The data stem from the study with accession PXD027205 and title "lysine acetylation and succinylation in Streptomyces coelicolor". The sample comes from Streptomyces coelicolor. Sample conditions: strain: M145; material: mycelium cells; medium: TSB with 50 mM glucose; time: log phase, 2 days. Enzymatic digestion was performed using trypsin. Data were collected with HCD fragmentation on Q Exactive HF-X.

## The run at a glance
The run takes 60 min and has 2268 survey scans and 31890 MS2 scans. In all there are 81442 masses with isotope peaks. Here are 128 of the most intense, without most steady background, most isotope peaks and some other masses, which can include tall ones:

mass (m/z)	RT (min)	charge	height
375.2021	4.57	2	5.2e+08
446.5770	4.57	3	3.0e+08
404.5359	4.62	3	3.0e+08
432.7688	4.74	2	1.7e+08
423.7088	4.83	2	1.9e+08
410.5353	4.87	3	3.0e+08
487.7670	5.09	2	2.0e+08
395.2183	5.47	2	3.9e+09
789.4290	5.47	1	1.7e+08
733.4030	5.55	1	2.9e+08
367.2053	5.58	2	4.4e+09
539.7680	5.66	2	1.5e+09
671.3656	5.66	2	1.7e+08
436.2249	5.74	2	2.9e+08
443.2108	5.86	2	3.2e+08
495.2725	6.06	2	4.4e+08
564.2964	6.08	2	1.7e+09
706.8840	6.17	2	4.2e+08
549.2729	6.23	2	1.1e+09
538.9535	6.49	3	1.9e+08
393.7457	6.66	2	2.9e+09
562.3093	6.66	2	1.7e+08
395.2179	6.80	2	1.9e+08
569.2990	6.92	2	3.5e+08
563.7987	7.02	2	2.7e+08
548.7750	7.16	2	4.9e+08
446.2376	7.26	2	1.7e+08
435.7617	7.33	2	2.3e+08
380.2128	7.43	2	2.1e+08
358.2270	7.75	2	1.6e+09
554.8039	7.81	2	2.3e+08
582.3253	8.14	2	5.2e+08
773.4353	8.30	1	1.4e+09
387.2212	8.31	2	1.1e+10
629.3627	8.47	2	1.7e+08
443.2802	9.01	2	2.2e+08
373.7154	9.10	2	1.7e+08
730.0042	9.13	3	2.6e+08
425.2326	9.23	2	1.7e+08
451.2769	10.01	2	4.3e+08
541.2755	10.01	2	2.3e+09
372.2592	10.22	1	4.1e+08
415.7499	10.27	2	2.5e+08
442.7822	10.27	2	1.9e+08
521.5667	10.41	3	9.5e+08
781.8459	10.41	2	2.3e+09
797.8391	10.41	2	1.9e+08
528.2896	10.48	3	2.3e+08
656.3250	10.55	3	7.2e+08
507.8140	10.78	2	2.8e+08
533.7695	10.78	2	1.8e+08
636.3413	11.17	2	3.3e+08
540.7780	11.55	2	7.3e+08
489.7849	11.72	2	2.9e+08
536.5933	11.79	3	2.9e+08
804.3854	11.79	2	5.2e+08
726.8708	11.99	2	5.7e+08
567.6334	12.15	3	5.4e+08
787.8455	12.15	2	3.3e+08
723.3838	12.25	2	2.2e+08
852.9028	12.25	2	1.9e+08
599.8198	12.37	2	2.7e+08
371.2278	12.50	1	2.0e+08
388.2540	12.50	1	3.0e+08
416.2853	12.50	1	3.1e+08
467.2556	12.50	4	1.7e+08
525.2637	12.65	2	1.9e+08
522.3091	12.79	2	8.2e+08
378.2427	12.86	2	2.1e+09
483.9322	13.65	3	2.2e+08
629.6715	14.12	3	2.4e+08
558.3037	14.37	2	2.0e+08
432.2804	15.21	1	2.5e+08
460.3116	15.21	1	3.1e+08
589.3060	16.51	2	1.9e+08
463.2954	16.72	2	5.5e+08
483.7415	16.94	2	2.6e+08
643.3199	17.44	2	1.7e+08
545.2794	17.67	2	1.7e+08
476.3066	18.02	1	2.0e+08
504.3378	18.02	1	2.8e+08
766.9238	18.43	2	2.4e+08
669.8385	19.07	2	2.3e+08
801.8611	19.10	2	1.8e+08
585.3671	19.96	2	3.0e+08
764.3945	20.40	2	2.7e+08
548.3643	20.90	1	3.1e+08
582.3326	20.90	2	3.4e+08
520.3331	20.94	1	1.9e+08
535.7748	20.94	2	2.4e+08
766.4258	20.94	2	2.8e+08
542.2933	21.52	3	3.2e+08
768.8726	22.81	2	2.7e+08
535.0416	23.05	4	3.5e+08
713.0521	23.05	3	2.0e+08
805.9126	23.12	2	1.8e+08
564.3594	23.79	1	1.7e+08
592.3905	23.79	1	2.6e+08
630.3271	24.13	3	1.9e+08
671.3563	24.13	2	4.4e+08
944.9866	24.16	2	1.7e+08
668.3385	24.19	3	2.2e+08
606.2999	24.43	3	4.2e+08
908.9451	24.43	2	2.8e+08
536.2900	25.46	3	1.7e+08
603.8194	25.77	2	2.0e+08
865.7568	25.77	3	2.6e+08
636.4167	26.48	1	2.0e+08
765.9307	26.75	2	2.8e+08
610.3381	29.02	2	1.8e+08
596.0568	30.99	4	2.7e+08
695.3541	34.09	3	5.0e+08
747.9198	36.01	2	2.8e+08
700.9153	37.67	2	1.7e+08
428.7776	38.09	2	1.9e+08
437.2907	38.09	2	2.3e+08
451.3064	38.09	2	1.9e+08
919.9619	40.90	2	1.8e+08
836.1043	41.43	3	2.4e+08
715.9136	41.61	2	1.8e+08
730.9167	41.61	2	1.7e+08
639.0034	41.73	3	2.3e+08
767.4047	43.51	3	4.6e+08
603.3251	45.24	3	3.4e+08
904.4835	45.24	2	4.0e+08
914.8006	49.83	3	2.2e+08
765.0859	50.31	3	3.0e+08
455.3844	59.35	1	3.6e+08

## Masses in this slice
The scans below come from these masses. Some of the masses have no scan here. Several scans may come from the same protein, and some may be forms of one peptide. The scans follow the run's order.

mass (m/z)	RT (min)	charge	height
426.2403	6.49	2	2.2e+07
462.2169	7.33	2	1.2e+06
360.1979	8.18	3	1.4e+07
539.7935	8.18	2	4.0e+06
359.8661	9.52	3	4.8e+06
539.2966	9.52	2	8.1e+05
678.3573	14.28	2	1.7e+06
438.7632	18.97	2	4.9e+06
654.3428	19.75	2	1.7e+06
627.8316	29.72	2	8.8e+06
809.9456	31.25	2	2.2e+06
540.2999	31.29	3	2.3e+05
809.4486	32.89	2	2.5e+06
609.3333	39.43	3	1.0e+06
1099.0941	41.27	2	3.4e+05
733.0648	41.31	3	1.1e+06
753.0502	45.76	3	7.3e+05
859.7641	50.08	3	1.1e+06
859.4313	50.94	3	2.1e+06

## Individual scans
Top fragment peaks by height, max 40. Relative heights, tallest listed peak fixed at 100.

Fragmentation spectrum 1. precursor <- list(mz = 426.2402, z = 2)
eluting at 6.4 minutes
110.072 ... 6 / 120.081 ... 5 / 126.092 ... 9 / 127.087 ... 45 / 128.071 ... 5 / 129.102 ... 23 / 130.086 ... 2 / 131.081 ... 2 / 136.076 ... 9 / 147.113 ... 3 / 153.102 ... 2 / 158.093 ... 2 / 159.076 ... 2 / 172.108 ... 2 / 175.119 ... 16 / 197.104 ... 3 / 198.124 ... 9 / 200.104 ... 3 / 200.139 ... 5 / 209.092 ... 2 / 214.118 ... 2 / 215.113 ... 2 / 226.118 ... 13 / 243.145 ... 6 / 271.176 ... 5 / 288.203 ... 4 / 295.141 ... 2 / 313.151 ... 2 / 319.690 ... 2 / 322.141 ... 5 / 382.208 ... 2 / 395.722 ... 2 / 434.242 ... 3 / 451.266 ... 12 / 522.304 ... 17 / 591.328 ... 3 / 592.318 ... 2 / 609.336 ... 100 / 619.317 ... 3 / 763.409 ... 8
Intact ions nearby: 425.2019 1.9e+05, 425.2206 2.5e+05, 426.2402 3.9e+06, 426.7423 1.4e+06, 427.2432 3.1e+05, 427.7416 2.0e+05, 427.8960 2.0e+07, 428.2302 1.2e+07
Top hit: AK(+43.01)SAYLR
How sure: good, 90%
From: FAD-binding protein (SCO6281, Q93S08)
Fragment assignments: 131.081 is int SA-CO, 136.076 is Y immonium, 158.093 is y1-NH3, 159.076 is int SA, 175.119 is y1, 226.118 is b2-NH3, 243.145 is b2, 271.176 is y2-NH3, 288.203 is y2, 313.151 is b3-NH3, 322.141 is int SAY, 382.208 is y6-NH3++, 434.242 is y3-NH3, 451.266 is y3, 522.304 is y4, 591.328 is y5-H2O, 609.336 is y5, 763.409 is y6-NH3

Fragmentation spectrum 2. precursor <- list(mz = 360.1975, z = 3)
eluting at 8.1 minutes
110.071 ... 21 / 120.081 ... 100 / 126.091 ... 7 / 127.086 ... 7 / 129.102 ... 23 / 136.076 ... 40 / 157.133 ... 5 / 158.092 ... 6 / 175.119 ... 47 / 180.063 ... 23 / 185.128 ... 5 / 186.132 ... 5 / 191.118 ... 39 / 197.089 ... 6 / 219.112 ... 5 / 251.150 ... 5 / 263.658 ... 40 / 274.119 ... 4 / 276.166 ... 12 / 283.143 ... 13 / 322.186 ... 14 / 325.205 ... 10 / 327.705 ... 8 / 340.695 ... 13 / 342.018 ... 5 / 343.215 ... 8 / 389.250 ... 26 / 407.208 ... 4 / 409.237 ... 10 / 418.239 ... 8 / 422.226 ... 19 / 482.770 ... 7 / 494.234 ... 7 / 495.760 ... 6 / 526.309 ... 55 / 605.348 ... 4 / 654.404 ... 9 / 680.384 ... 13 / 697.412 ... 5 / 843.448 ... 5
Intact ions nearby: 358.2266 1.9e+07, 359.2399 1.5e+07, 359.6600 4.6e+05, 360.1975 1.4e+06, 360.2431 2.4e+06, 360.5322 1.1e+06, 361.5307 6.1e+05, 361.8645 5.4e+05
Top hit: AFYK(+42.01)HLTR via the M+1 peak
How sure: tentative, 50%
Other candidates: (+42.01)-AFYKHLTR via the M+1 peak, tentative, 40%
Too few site-determining ions to place the modification firmly.
From: FAD-binding protein (SCO6281, Q93S08)
Fragment assignments (best match): 110.071 is H immonium, 120.081 is F immonium, 126.091 is K(ac)-NH3 immonium, 136.076 is Y immonium, 158.092 is y1-NH3, 175.119 is y1, 191.118 is a2, 219.112 is b2, 251.150 is int HL, 263.658 is y4++, 276.166 is y2, 389.250 is y3, 526.309 is y4

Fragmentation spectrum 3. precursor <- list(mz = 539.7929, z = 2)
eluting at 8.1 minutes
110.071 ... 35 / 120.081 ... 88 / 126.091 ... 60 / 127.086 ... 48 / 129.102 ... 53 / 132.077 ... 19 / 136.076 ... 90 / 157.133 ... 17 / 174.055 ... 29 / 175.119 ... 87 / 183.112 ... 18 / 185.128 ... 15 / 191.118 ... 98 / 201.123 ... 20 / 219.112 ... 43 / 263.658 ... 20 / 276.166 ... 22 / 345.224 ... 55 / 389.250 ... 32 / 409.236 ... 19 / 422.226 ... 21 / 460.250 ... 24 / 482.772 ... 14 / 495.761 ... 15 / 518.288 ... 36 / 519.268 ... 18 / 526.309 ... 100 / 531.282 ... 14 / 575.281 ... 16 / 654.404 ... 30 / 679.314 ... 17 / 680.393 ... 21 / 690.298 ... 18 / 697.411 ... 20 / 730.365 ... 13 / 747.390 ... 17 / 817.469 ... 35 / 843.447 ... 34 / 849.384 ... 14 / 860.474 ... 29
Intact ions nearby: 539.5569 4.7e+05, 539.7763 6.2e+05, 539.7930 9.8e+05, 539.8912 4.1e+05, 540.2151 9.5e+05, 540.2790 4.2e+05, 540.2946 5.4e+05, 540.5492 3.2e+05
Top hit: (+43.01)-AFYKHLTR
How sure: tentative, 50%
Other candidates: AFYK(+43.01)HLTR, speculative, 35%; other, speculative, 15%
Too few site-determining ions to place the modification firmly.
From: FAD-binding protein (SCO6281, Q93S08)
Fragment assignments (best match): 110.071 is H immonium, 120.081 is F immonium, 136.076 is Y immonium, 175.119 is y1, 263.658 is y4++, 276.166 is y2, 389.250 is y3, 409.236 is y6++, 482.772 is y7++, 526.309 is y4, 531.282 is prec-NH3++, 654.404 is y5, 817.469 is y6

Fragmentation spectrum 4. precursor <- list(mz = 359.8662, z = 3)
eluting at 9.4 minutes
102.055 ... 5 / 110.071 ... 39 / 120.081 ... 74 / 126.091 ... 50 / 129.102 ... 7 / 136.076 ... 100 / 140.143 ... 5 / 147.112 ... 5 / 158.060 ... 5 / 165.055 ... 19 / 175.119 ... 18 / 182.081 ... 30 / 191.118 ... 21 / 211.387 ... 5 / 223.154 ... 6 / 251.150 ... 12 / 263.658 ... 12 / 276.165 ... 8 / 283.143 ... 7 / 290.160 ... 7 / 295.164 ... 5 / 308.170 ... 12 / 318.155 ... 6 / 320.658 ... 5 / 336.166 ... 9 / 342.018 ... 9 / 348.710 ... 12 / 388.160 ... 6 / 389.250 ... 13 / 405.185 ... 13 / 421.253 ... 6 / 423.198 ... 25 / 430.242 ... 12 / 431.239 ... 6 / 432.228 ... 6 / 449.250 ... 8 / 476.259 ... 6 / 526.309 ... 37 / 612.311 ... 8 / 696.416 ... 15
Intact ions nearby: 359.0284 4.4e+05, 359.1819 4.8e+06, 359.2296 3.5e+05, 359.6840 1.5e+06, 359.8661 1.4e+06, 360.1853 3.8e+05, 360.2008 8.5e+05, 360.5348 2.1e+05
Top hit: AFYK(+42.01)HLTR
How sure: firm, 99%
From: FAD-binding protein (SCO6281, Q93S08)
Fragment assignments: 110.071 is H immonium, 120.081 is F immonium, 126.091 is K(ac)-NH3 immonium, 136.076 is Y immonium, 175.119 is y1, 191.118 is a2, 223.154 is int HL-CO, 251.150 is int HL, 263.658 is y4++, 276.165 is y2, 308.170 is int K(+42.01)H, 336.166 is b5-H2O++, 348.710 is y5++, 389.250 is y3, 421.253 is int K(+42.01)HL, 430.242 is y6++, 526.309 is y4, 696.416 is y5

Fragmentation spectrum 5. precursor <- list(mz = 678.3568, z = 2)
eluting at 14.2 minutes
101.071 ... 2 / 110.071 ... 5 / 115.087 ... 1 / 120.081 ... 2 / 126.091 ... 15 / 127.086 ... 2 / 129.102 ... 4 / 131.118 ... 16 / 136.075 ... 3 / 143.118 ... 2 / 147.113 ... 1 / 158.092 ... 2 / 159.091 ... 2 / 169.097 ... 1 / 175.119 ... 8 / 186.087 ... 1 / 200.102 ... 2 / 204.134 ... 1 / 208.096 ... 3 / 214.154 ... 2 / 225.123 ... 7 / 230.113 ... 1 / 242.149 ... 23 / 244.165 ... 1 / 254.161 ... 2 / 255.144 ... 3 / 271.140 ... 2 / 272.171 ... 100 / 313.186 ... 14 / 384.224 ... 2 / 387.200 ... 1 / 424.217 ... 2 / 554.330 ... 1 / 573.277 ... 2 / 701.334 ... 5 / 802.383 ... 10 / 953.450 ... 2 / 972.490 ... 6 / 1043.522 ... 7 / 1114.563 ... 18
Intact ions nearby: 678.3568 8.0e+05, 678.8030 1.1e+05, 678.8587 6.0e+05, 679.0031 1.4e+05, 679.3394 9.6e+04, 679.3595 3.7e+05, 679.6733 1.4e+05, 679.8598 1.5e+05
Top hit: LQAAK(+42.01)TQWDPR
How sure: firm, 99%
From: FAD-binding protein (SCO6281, Q93S08)
Fragment assignments: 101.071 is Q immonium, 126.091 is K(ac)-NH3 immonium, 143.118 is K(ac) immonium, 158.092 is y1-NH3, 159.091 is W immonium, 175.119 is y1, 200.102 is int QA, 214.154 is a2, 225.123 is b2-NH3, 230.113 is int TQ, 242.149 is b2, 254.161 is y2-H2O, 255.144 is y2-NH3, 271.140 is int QAA, 272.171 is y2, 313.186 is b3, 384.224 is b4, 387.200 is y3, 554.330 is b5, 573.277 is y4, 701.334 is y5, 802.383 is y6, 972.490 is y7, 1043.522 is y8, 1114.563 is y9

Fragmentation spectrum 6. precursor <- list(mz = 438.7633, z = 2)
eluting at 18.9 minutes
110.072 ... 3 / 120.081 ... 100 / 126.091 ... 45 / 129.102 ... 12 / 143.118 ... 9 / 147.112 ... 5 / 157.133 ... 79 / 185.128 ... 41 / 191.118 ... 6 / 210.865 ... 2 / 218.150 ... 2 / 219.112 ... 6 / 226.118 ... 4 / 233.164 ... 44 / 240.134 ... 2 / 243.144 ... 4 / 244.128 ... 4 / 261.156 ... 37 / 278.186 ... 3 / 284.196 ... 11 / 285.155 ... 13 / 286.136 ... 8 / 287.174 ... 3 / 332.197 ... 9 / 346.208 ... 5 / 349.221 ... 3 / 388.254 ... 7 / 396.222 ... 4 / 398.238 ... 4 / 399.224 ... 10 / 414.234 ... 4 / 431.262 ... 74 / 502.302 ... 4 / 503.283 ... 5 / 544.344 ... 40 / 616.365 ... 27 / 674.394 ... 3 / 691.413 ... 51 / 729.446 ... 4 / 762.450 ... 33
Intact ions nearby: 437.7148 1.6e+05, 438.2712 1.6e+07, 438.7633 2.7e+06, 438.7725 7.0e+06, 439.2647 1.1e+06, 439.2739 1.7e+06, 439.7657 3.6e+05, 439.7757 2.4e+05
Top hit: IFLK(+42.01)DAK
How sure: good, 95%
From: DNA topoisomerase (ATP-hydrolyzing) (SCO5822, O69998)
Fragment assignments: 120.081 is F immonium, 126.091 is K(ac)-NH3 immonium, 129.102 is y1-H2O, 143.118 is K(ac) immonium, 147.112 is y1, 218.150 is y2, 233.164 is a2, 243.144 is y4-H2O++, 261.156 is b2, 399.224 is int LK(+42.01)D, 431.262 is int FLK(+42.01), 503.283 is y4, 544.344 is b4, 616.365 is y5

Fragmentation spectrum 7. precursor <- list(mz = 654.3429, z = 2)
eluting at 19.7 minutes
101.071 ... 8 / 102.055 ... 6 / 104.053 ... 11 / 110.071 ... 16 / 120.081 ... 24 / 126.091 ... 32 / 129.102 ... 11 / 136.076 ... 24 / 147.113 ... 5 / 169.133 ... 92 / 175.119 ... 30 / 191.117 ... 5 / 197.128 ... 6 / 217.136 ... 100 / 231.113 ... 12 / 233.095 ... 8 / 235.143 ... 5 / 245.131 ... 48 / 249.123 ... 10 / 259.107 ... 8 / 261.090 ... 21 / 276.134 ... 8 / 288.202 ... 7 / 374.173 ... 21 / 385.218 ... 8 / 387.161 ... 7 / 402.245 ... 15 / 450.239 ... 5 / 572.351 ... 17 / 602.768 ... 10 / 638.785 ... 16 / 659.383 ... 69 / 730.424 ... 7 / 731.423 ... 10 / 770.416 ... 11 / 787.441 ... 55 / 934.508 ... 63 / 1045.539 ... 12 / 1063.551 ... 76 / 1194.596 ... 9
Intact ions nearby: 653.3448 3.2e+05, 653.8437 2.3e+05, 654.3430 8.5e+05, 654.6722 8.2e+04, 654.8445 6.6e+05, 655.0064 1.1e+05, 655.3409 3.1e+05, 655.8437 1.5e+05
Top hit: LMEFQSK(+42.01)NIR
How sure: firm, 99%
From: DNA topoisomerase (ATP-hydrolyzing) (SCO5822, O69998)
Fragment assignments: 101.071 is Q immonium, 102.055 is E immonium, 104.053 is M immonium, 120.081 is F immonium, 126.091 is K(ac)-NH3 immonium, 175.119 is y1, 217.136 is a2, 233.095 is int ME-CO, 245.131 is b2, 261.090 is int ME, 276.134 is int FQ, 288.202 is y2, 374.173 is b3, 385.218 is y3-NH3, 402.245 is y3, 572.351 is y4, 659.383 is y5, 770.416 is y6-NH3, 787.441 is y6, 934.508 is y7, 1045.539 is y8-H2O, 1063.551 is y8, 1194.596 is y9

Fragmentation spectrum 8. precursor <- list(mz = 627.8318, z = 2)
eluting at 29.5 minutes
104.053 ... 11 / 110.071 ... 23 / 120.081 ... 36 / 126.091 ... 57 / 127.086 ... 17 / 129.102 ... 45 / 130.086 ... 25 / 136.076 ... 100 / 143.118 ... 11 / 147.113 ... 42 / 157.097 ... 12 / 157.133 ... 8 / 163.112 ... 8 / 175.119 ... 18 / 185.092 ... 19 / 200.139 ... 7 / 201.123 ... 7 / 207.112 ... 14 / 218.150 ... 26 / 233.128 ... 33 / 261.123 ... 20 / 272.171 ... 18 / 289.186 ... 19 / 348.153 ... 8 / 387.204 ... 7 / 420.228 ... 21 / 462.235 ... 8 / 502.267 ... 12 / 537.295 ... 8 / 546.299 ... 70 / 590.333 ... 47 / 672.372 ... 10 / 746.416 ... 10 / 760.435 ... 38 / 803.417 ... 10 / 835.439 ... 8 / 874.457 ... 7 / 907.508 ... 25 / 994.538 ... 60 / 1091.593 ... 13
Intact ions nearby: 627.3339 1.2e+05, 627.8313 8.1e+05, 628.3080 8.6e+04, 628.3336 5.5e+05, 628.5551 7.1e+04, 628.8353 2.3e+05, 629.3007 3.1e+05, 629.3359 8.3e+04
Top hit: YPSFK(+42.01)GIMAAK
How sure: firm, 99%
From: Electron transfer flavoprotein subunit beta (SCO1082, Q9K417)
Fragment assignments: 104.053 is M immonium, 120.081 is F immonium, 126.091 is K(ac)-NH3 immonium, 129.102 is y1-H2O, 130.086 is y1-NH3, 136.076 is Y immonium, 143.118 is K(ac) immonium, 147.113 is y1, 157.097 is int PS-CO, 185.092 is int PS, 200.139 is y2-H2O, 201.123 is y2-NH3, 218.150 is y2, 233.128 is a2, 261.123 is b2, 289.186 is y3, 348.153 is b3, 387.204 is int IMAA, 420.228 is y4, 462.235 is int SFK(+42.01)G, 502.267 is int PSFK(+42.01), 537.295 is y10-H2O++, 546.299 is y10++, 590.333 is y6, 672.372 is int PSFK(+42.01)GI, 760.435 is y7, 835.439 is b7, 907.508 is y8, 994.538 is y9, 1091.593 is y10

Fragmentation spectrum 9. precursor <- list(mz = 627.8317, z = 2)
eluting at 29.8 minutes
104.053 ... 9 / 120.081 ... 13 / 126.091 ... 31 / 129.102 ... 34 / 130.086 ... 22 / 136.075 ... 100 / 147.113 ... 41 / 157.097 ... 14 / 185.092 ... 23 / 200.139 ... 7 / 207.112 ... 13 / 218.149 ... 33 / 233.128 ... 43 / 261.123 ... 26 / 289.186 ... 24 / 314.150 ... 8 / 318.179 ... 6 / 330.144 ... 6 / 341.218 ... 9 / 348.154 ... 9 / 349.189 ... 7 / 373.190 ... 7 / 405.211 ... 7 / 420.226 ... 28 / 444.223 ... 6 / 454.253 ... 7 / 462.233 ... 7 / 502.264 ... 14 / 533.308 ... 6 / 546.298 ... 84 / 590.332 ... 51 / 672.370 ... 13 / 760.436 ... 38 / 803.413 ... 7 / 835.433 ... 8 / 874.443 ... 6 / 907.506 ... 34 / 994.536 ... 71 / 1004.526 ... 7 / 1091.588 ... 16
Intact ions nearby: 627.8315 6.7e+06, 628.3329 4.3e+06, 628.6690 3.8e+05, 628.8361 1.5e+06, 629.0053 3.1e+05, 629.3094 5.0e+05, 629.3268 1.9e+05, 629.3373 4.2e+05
The same precursor as scan 8 and at about the same time. The peaks in common include scan 8's y3, y4, y6, y7, y8, y9, y10 and y10++.
Top hit: YPSFK(+42.01)GIMAAK
How sure: firm, 99%
From: Electron transfer flavoprotein subunit beta (SCO1082, Q9K417)
Fragment assignments: 104.053 is M immonium, 120.081 is F immonium, 126.091 is K(ac)-NH3 immonium, 129.102 is y1-H2O, 130.086 is y1-NH3, 136.075 is Y immonium, 147.113 is y1, 157.097 is int PS-CO, 185.092 is int PS, 200.139 is y2-H2O, 218.149 is y2, 233.128 is a2, 261.123 is b2, 289.186 is y3, 318.179 is int FK(+42.01), 330.144 is b3-H2O, 341.218 is int K(+42.01)GI, 348.154 is b3, 373.190 is int GIMA, 405.211 is int SFK(+42.01), 420.226 is y4, 454.253 is y8++, 462.233 is int SFK(+42.01)G, 502.264 is int PSFK(+42.01), 533.308 is y5, 546.298 is y10++, 590.332 is y6, 672.370 is int PSFK(+42.01)GI, 760.436 is y7, 835.433 is b7, 907.506 is y8, 994.536 is y9, 1091.588 is y10

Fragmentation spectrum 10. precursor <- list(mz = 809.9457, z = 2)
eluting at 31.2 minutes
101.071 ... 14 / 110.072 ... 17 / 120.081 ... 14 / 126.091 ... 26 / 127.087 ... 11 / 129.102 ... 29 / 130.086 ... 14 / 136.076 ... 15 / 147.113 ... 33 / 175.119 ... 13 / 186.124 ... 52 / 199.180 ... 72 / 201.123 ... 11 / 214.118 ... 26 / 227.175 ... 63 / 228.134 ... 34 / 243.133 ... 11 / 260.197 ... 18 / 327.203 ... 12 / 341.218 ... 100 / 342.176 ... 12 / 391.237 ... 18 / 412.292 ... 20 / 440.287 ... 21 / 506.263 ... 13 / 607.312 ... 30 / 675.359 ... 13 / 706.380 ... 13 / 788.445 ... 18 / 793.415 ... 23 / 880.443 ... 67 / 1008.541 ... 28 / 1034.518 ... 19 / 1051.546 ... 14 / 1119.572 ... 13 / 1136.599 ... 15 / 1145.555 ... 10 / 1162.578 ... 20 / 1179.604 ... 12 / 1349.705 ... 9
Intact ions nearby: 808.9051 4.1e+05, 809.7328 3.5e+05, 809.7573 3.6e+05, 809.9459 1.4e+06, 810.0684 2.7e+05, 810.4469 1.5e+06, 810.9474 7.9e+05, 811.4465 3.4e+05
Top hit: ILNVQK(+43.01)SSVTDMLK
How sure: good, 90%
From: DNA topoisomerase (ATP-hydrolyzing) (SCO5822, O69998)
Fragment assignments: 101.071 is Q immonium, 129.102 is y1-H2O, 130.086 is y1-NH3, 147.113 is y1, 186.124 is int NV-CO, 199.180 is a2, 201.123 is int VT, 214.118 is int NV, 227.175 is b2, 228.134 is int LN, 260.197 is y2, 327.203 is int LNV, 341.218 is b3, 342.176 is int NVQ, 391.237 is y3, 412.292 is a4, 440.287 is b4, 506.263 is y4, 607.312 is y5, 706.380 is y6, 793.415 is y7, 880.443 is y8, 1034.518 is y9-NH3, 1051.546 is y9, 1162.578 is y10-NH3, 1179.604 is y10

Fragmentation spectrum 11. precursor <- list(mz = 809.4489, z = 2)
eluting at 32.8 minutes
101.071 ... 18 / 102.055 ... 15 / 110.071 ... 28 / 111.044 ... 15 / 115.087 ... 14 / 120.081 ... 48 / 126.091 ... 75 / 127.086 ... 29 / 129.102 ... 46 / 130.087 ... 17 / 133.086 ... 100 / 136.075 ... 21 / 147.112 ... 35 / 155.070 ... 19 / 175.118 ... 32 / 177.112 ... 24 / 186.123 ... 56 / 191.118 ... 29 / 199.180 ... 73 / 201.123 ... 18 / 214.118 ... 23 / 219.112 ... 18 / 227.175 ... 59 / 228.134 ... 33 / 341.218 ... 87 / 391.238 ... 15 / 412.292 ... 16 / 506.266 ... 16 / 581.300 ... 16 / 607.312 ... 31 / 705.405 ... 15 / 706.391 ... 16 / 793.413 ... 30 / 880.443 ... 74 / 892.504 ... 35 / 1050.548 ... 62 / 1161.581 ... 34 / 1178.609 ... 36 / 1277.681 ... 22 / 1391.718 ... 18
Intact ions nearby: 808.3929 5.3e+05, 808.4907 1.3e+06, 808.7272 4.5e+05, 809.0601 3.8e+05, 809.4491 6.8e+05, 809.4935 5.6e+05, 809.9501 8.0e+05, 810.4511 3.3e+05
Compared with scan 10, this peptide measures about 0.99 Da lighter. Shared peaks include scan 10's b3, y1, y3, y4, y5, y6, y7 and y8. Moved by the same mass: scan 10's y9 to 1050.548, y10 to 1178.609.
Top hit: ILNVQK(+42.01)SSVTDMLK
How sure: firm, 99%
From: DNA topoisomerase (ATP-hydrolyzing) (SCO5822, O69998)
Fragment assignments: 101.071 is Q immonium, 126.091 is K(ac)-NH3 immonium, 129.102 is y1-H2O, 130.087 is y1-NH3, 147.112 is y1, 186.123 is int NV-CO, 199.180 is a2, 201.123 is int VT, 214.118 is int NV, 227.175 is b2, 228.134 is int LN, 341.218 is b3, 391.238 is y3, 506.266 is y4, 581.300 is y10-NH3++, 607.312 is y5, 706.391 is y6, 793.413 is y7, 880.443 is y8, 1050.548 is y9, 1161.581 is y10-NH3, 1178.609 is y10, 1277.681 is y11, 1391.718 is y12

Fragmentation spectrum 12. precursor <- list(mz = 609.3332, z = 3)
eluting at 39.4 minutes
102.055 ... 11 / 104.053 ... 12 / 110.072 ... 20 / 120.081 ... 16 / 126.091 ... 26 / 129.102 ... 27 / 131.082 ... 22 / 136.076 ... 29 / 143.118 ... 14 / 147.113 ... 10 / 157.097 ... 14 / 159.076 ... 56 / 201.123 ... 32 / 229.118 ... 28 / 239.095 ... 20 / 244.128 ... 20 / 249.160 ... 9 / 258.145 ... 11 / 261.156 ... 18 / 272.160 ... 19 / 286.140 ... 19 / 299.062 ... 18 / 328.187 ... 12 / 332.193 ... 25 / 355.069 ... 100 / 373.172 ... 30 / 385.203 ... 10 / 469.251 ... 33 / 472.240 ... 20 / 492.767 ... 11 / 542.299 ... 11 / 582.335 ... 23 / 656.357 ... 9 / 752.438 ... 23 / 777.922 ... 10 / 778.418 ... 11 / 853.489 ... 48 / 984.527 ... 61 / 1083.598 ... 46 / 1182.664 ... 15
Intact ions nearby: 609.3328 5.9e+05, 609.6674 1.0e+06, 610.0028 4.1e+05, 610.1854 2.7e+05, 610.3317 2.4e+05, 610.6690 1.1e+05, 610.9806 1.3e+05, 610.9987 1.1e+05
Top hit: TGLSGVEVVMTK(+42.01)LHAGGK
How sure: firm, 99%
From: DNA topoisomerase (ATP-hydrolyzing) (SCO5822, O69998)
Fragment assignments: 102.055 is E immonium, 104.053 is M immonium, 110.072 is H immonium, 126.091 is K(ac)-NH3 immonium, 129.102 is y1-H2O, 131.082 is y3++, 143.118 is K(ac) immonium, 147.113 is y1, 157.097 is int GV, 159.076 is b2, 201.123 is int LS, 229.118 is int VE, 244.128 is y3-NH3, 258.145 is int GLS, 261.156 is y3, 272.160 is b3, 286.140 is int GVE, 328.187 is int VEV, 332.193 is y4, 373.172 is int SGVE, 469.251 is y5, 492.767 is y9++, 542.299 is y10++, 582.335 is y6, 656.357 is y12++, 752.438 is y7, 777.922 is y15++, 778.418 is y15++ isotope, 853.489 is y8, 984.527 is y9, 1083.598 is y10, 1182.664 is y11

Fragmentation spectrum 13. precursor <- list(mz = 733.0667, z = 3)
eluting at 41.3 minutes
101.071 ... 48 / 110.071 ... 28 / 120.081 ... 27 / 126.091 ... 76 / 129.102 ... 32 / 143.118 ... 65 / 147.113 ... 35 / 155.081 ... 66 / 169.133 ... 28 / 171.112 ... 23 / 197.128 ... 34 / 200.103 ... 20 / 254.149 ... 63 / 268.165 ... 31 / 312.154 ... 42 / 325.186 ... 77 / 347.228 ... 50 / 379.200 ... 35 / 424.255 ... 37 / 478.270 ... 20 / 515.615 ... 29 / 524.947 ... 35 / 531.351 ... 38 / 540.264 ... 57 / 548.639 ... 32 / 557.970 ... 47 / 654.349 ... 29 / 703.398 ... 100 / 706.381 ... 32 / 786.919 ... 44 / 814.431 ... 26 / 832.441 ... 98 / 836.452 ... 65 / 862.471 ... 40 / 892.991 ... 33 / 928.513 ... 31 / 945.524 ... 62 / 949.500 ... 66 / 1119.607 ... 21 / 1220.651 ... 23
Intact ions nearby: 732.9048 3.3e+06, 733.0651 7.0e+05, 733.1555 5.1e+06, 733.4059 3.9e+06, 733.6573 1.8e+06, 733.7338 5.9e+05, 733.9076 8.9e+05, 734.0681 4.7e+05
Top hit: GIPVDVEPK(+42.01)TGLSGVEVVMTK
How sure: firm, 99%
From: DNA topoisomerase (ATP-hydrolyzing) (SCO5822, O69998)
Fragment assignments: 126.091 is K(ac)-NH3 immonium, 129.102 is y1-H2O, 143.118 is a2, 147.113 is y1, 171.112 is b2, 268.165 is b3, 312.154 is int PVD, 379.200 is y3, 478.270 is y4, 540.264 is int PVDVE, 706.381 is y6, 862.471 is y8, 949.500 is y9, 1119.607 is y11, 1220.651 is y12

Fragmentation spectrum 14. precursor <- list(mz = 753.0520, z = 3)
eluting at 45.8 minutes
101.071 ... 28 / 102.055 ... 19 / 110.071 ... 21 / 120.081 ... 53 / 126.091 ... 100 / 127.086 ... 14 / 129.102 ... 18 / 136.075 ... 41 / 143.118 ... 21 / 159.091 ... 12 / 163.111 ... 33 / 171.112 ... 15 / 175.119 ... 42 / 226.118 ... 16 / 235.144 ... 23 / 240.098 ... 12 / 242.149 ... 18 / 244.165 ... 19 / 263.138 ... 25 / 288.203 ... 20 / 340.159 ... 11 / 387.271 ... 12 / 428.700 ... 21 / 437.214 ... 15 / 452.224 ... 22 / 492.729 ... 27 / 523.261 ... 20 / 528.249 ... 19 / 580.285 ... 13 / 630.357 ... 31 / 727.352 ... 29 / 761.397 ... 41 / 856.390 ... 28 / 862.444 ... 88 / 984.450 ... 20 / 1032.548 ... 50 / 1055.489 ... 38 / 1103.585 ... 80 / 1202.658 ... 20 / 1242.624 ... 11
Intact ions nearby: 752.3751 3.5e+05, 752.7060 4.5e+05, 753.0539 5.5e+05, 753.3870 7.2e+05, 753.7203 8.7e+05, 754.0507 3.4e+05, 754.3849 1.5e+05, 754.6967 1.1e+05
Top hit: GGTHVAGFEQAVAK(+42.01)TMNEVLR
How sure: firm, 99%
From: DNA topoisomerase (ATP-hydrolyzing) (SCO5822, O69998)
Fragment assignments: 101.071 is Q immonium, 102.055 is E immonium, 110.071 is H immonium, 120.081 is F immonium, 126.091 is K(ac)-NH3 immonium, 143.118 is K(ac) immonium, 171.112 is int VA, 175.119 is y1, 242.149 is int AK(+42.01), 288.203 is y2, 387.271 is y3, 428.700 is b9++, 452.224 is b5, 492.729 is b10++, 523.261 is b6, 528.249 is b11++, 580.285 is b7, 630.357 is y5, 727.352 is b8, 761.397 is y6, 856.390 is b9, 862.444 is y7, 984.450 is b10, 1032.548 is y8, 1055.489 is b11, 1103.585 is y9, 1202.658 is y10

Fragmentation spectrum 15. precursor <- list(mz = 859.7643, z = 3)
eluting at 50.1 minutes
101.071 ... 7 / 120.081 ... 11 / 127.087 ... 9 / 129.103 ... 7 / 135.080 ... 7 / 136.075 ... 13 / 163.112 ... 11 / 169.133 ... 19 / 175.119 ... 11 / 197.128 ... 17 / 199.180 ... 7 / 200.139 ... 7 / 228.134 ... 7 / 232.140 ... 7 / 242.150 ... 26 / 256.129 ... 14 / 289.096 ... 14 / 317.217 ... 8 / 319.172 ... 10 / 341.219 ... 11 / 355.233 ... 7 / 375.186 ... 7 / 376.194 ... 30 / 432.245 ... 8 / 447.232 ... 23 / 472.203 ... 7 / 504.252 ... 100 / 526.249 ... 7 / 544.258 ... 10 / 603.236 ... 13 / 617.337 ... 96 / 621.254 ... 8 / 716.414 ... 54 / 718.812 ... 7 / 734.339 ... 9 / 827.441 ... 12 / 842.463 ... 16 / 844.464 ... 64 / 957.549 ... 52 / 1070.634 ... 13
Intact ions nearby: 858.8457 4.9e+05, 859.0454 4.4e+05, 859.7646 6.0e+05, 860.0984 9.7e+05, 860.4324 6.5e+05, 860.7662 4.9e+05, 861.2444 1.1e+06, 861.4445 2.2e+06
Top hit: SSVTDMLK(+43.01)NAEC(+57.02)GAIIQVIGAGSGR
How sure: good, 90%
From: DNA topoisomerase (ATP-hydrolyzing) (SCO5822, O69998)
Fragment assignments: 101.071 is Q immonium, 175.119 is y1, 200.139 is int QV-CO, 228.134 is int QV, 232.140 is y2, 242.150 is int IQ, 256.129 is b3-H2O, 289.096 is int C(+57.02)GA, 319.172 is y3, 341.219 is int IQV, 355.233 is int IIQ, 375.186 is b4, 376.194 is y4, 447.232 is y5, 472.203 is b5-H2O, 504.252 is y6, 617.337 is y7, 621.254 is b6, 718.812 is b13++, 734.339 is b7, 827.441 is y9-NH3, 844.464 is y9, 957.549 is y10, 1070.634 is y11

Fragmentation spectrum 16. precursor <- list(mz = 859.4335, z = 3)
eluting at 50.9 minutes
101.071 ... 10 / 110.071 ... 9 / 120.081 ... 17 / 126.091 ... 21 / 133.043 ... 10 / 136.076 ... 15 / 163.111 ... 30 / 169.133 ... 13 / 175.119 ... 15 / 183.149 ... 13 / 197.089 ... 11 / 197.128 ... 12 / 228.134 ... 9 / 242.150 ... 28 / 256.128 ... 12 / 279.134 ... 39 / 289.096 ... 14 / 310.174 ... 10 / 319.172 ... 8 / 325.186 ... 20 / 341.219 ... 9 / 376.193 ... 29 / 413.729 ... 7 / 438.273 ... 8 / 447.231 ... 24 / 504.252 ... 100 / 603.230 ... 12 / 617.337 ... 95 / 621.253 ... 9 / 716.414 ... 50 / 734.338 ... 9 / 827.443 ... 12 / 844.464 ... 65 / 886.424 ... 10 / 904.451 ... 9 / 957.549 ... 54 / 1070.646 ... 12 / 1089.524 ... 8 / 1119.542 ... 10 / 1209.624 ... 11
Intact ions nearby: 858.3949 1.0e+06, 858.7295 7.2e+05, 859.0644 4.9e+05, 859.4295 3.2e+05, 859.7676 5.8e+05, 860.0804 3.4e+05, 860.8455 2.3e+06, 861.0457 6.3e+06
Compared with scan 15, this peptide measures about 0.99 Da lighter. The peaks in common include that scan's y1, y3, y4, y5, y6, y7, y9 and y10.
Top hit: SSVTDMLK(+42.01)NAEC(+57.02)GAIIQVIGAGSGR
How sure: firm, 99%
From: DNA topoisomerase (ATP-hydrolyzing) (SCO5822, O69998)
Fragment assignments: 101.071 is Q immonium, 126.091 is K(ac)-NH3 immonium, 133.043 is C(cam) immonium, 175.119 is y1, 228.134 is int QV, 242.150 is int IQ, 256.128 is b3-H2O, 289.096 is int C(+57.02)GA, 319.172 is y3, 341.219 is int IQV, 376.193 is y4, 413.729 is y9-H2O++, 447.231 is y5, 504.252 is y6, 617.337 is y7, 621.253 is b6, 734.338 is b7, 827.443 is y9-NH3, 844.464 is y9, 904.451 is b8, 957.549 is y10, 1089.524 is b10

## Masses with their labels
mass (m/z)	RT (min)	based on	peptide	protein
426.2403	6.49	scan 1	AK(+43.01)SAYLR	FAD-binding protein (Q93S08)
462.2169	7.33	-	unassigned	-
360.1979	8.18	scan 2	AFYK(+42.01)HLTR via the M+1 peak (site uncertain)	FAD-binding protein (Q93S08)
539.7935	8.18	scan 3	(+43.01)-AFYKHLTR (site uncertain)	FAD-binding protein (Q93S08)
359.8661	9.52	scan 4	AFYK(+42.01)HLTR	FAD-binding protein (Q93S08)
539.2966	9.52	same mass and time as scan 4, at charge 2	AFYK(+42.01)HLTR	FAD-binding protein (Q93S08)
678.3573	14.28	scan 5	LQAAK(+42.01)TQWDPR	FAD-binding protein (Q93S08)
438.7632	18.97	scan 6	IFLK(+42.01)DAK	DNA topoisomerase (ATP-hydrolyzing) (O69998)
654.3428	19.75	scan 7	LMEFQSK(+42.01)NIR	DNA topoisomerase (ATP-hydrolyzing) (O69998)
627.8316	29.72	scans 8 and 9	YPSFK(+42.01)GIMAAK	Electron transfer flavoprotein subunit beta (Q9K417)
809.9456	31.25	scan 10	ILNVQK(+43.01)SSVTDMLK	DNA topoisomerase (ATP-hydrolyzing) (O69998)
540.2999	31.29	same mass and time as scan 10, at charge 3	ILNVQK(+43.01)SSVTDMLK	DNA topoisomerase (ATP-hydrolyzing) (O69998)
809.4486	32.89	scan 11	ILNVQK(+42.01)SSVTDMLK	DNA topoisomerase (ATP-hydrolyzing) (O69998)
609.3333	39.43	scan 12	TGLSGVEVVMTK(+42.01)LHAGGK	DNA topoisomerase (ATP-hydrolyzing) (O69998)
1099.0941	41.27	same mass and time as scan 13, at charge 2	GIPVDVEPK(+42.01)TGLSGVEVVMTK	DNA topoisomerase (ATP-hydrolyzing) (O69998)
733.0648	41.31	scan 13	GIPVDVEPK(+42.01)TGLSGVEVVMTK	DNA topoisomerase (ATP-hydrolyzing) (O69998)
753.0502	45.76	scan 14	GGTHVAGFEQAVAK(+42.01)TMNEVLR	DNA topoisomerase (ATP-hydrolyzing) (O69998)
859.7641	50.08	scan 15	SSVTDMLK(+43.01)NAEC(+57.02)GAIIQVIGAGSGR	DNA topoisomerase (ATP-hydrolyzing) (O69998)
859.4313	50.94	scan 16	SSVTDMLK(+42.01)NAEC(+57.02)GAIIQVIGAGSGR	DNA topoisomerase (ATP-hydrolyzing) (O69998)

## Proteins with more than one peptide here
- Scans 1, 2, 3, 4 and 5: 3 peptides of FAD-binding protein (SCO6281, Q93S08). These scans cover residues 386-392, 402-409 and 523-533 of its 545 residues.
- Scans 6, 7, 10, 11, 12, 13, 14, 15 and 16: 7 peptides of DNA topoisomerase (ATP-hydrolyzing) (SCO5822, O69998). These scans cover residues 94-120, 208-214, 336-356, 512-542 and 623-632 of its 707 residues.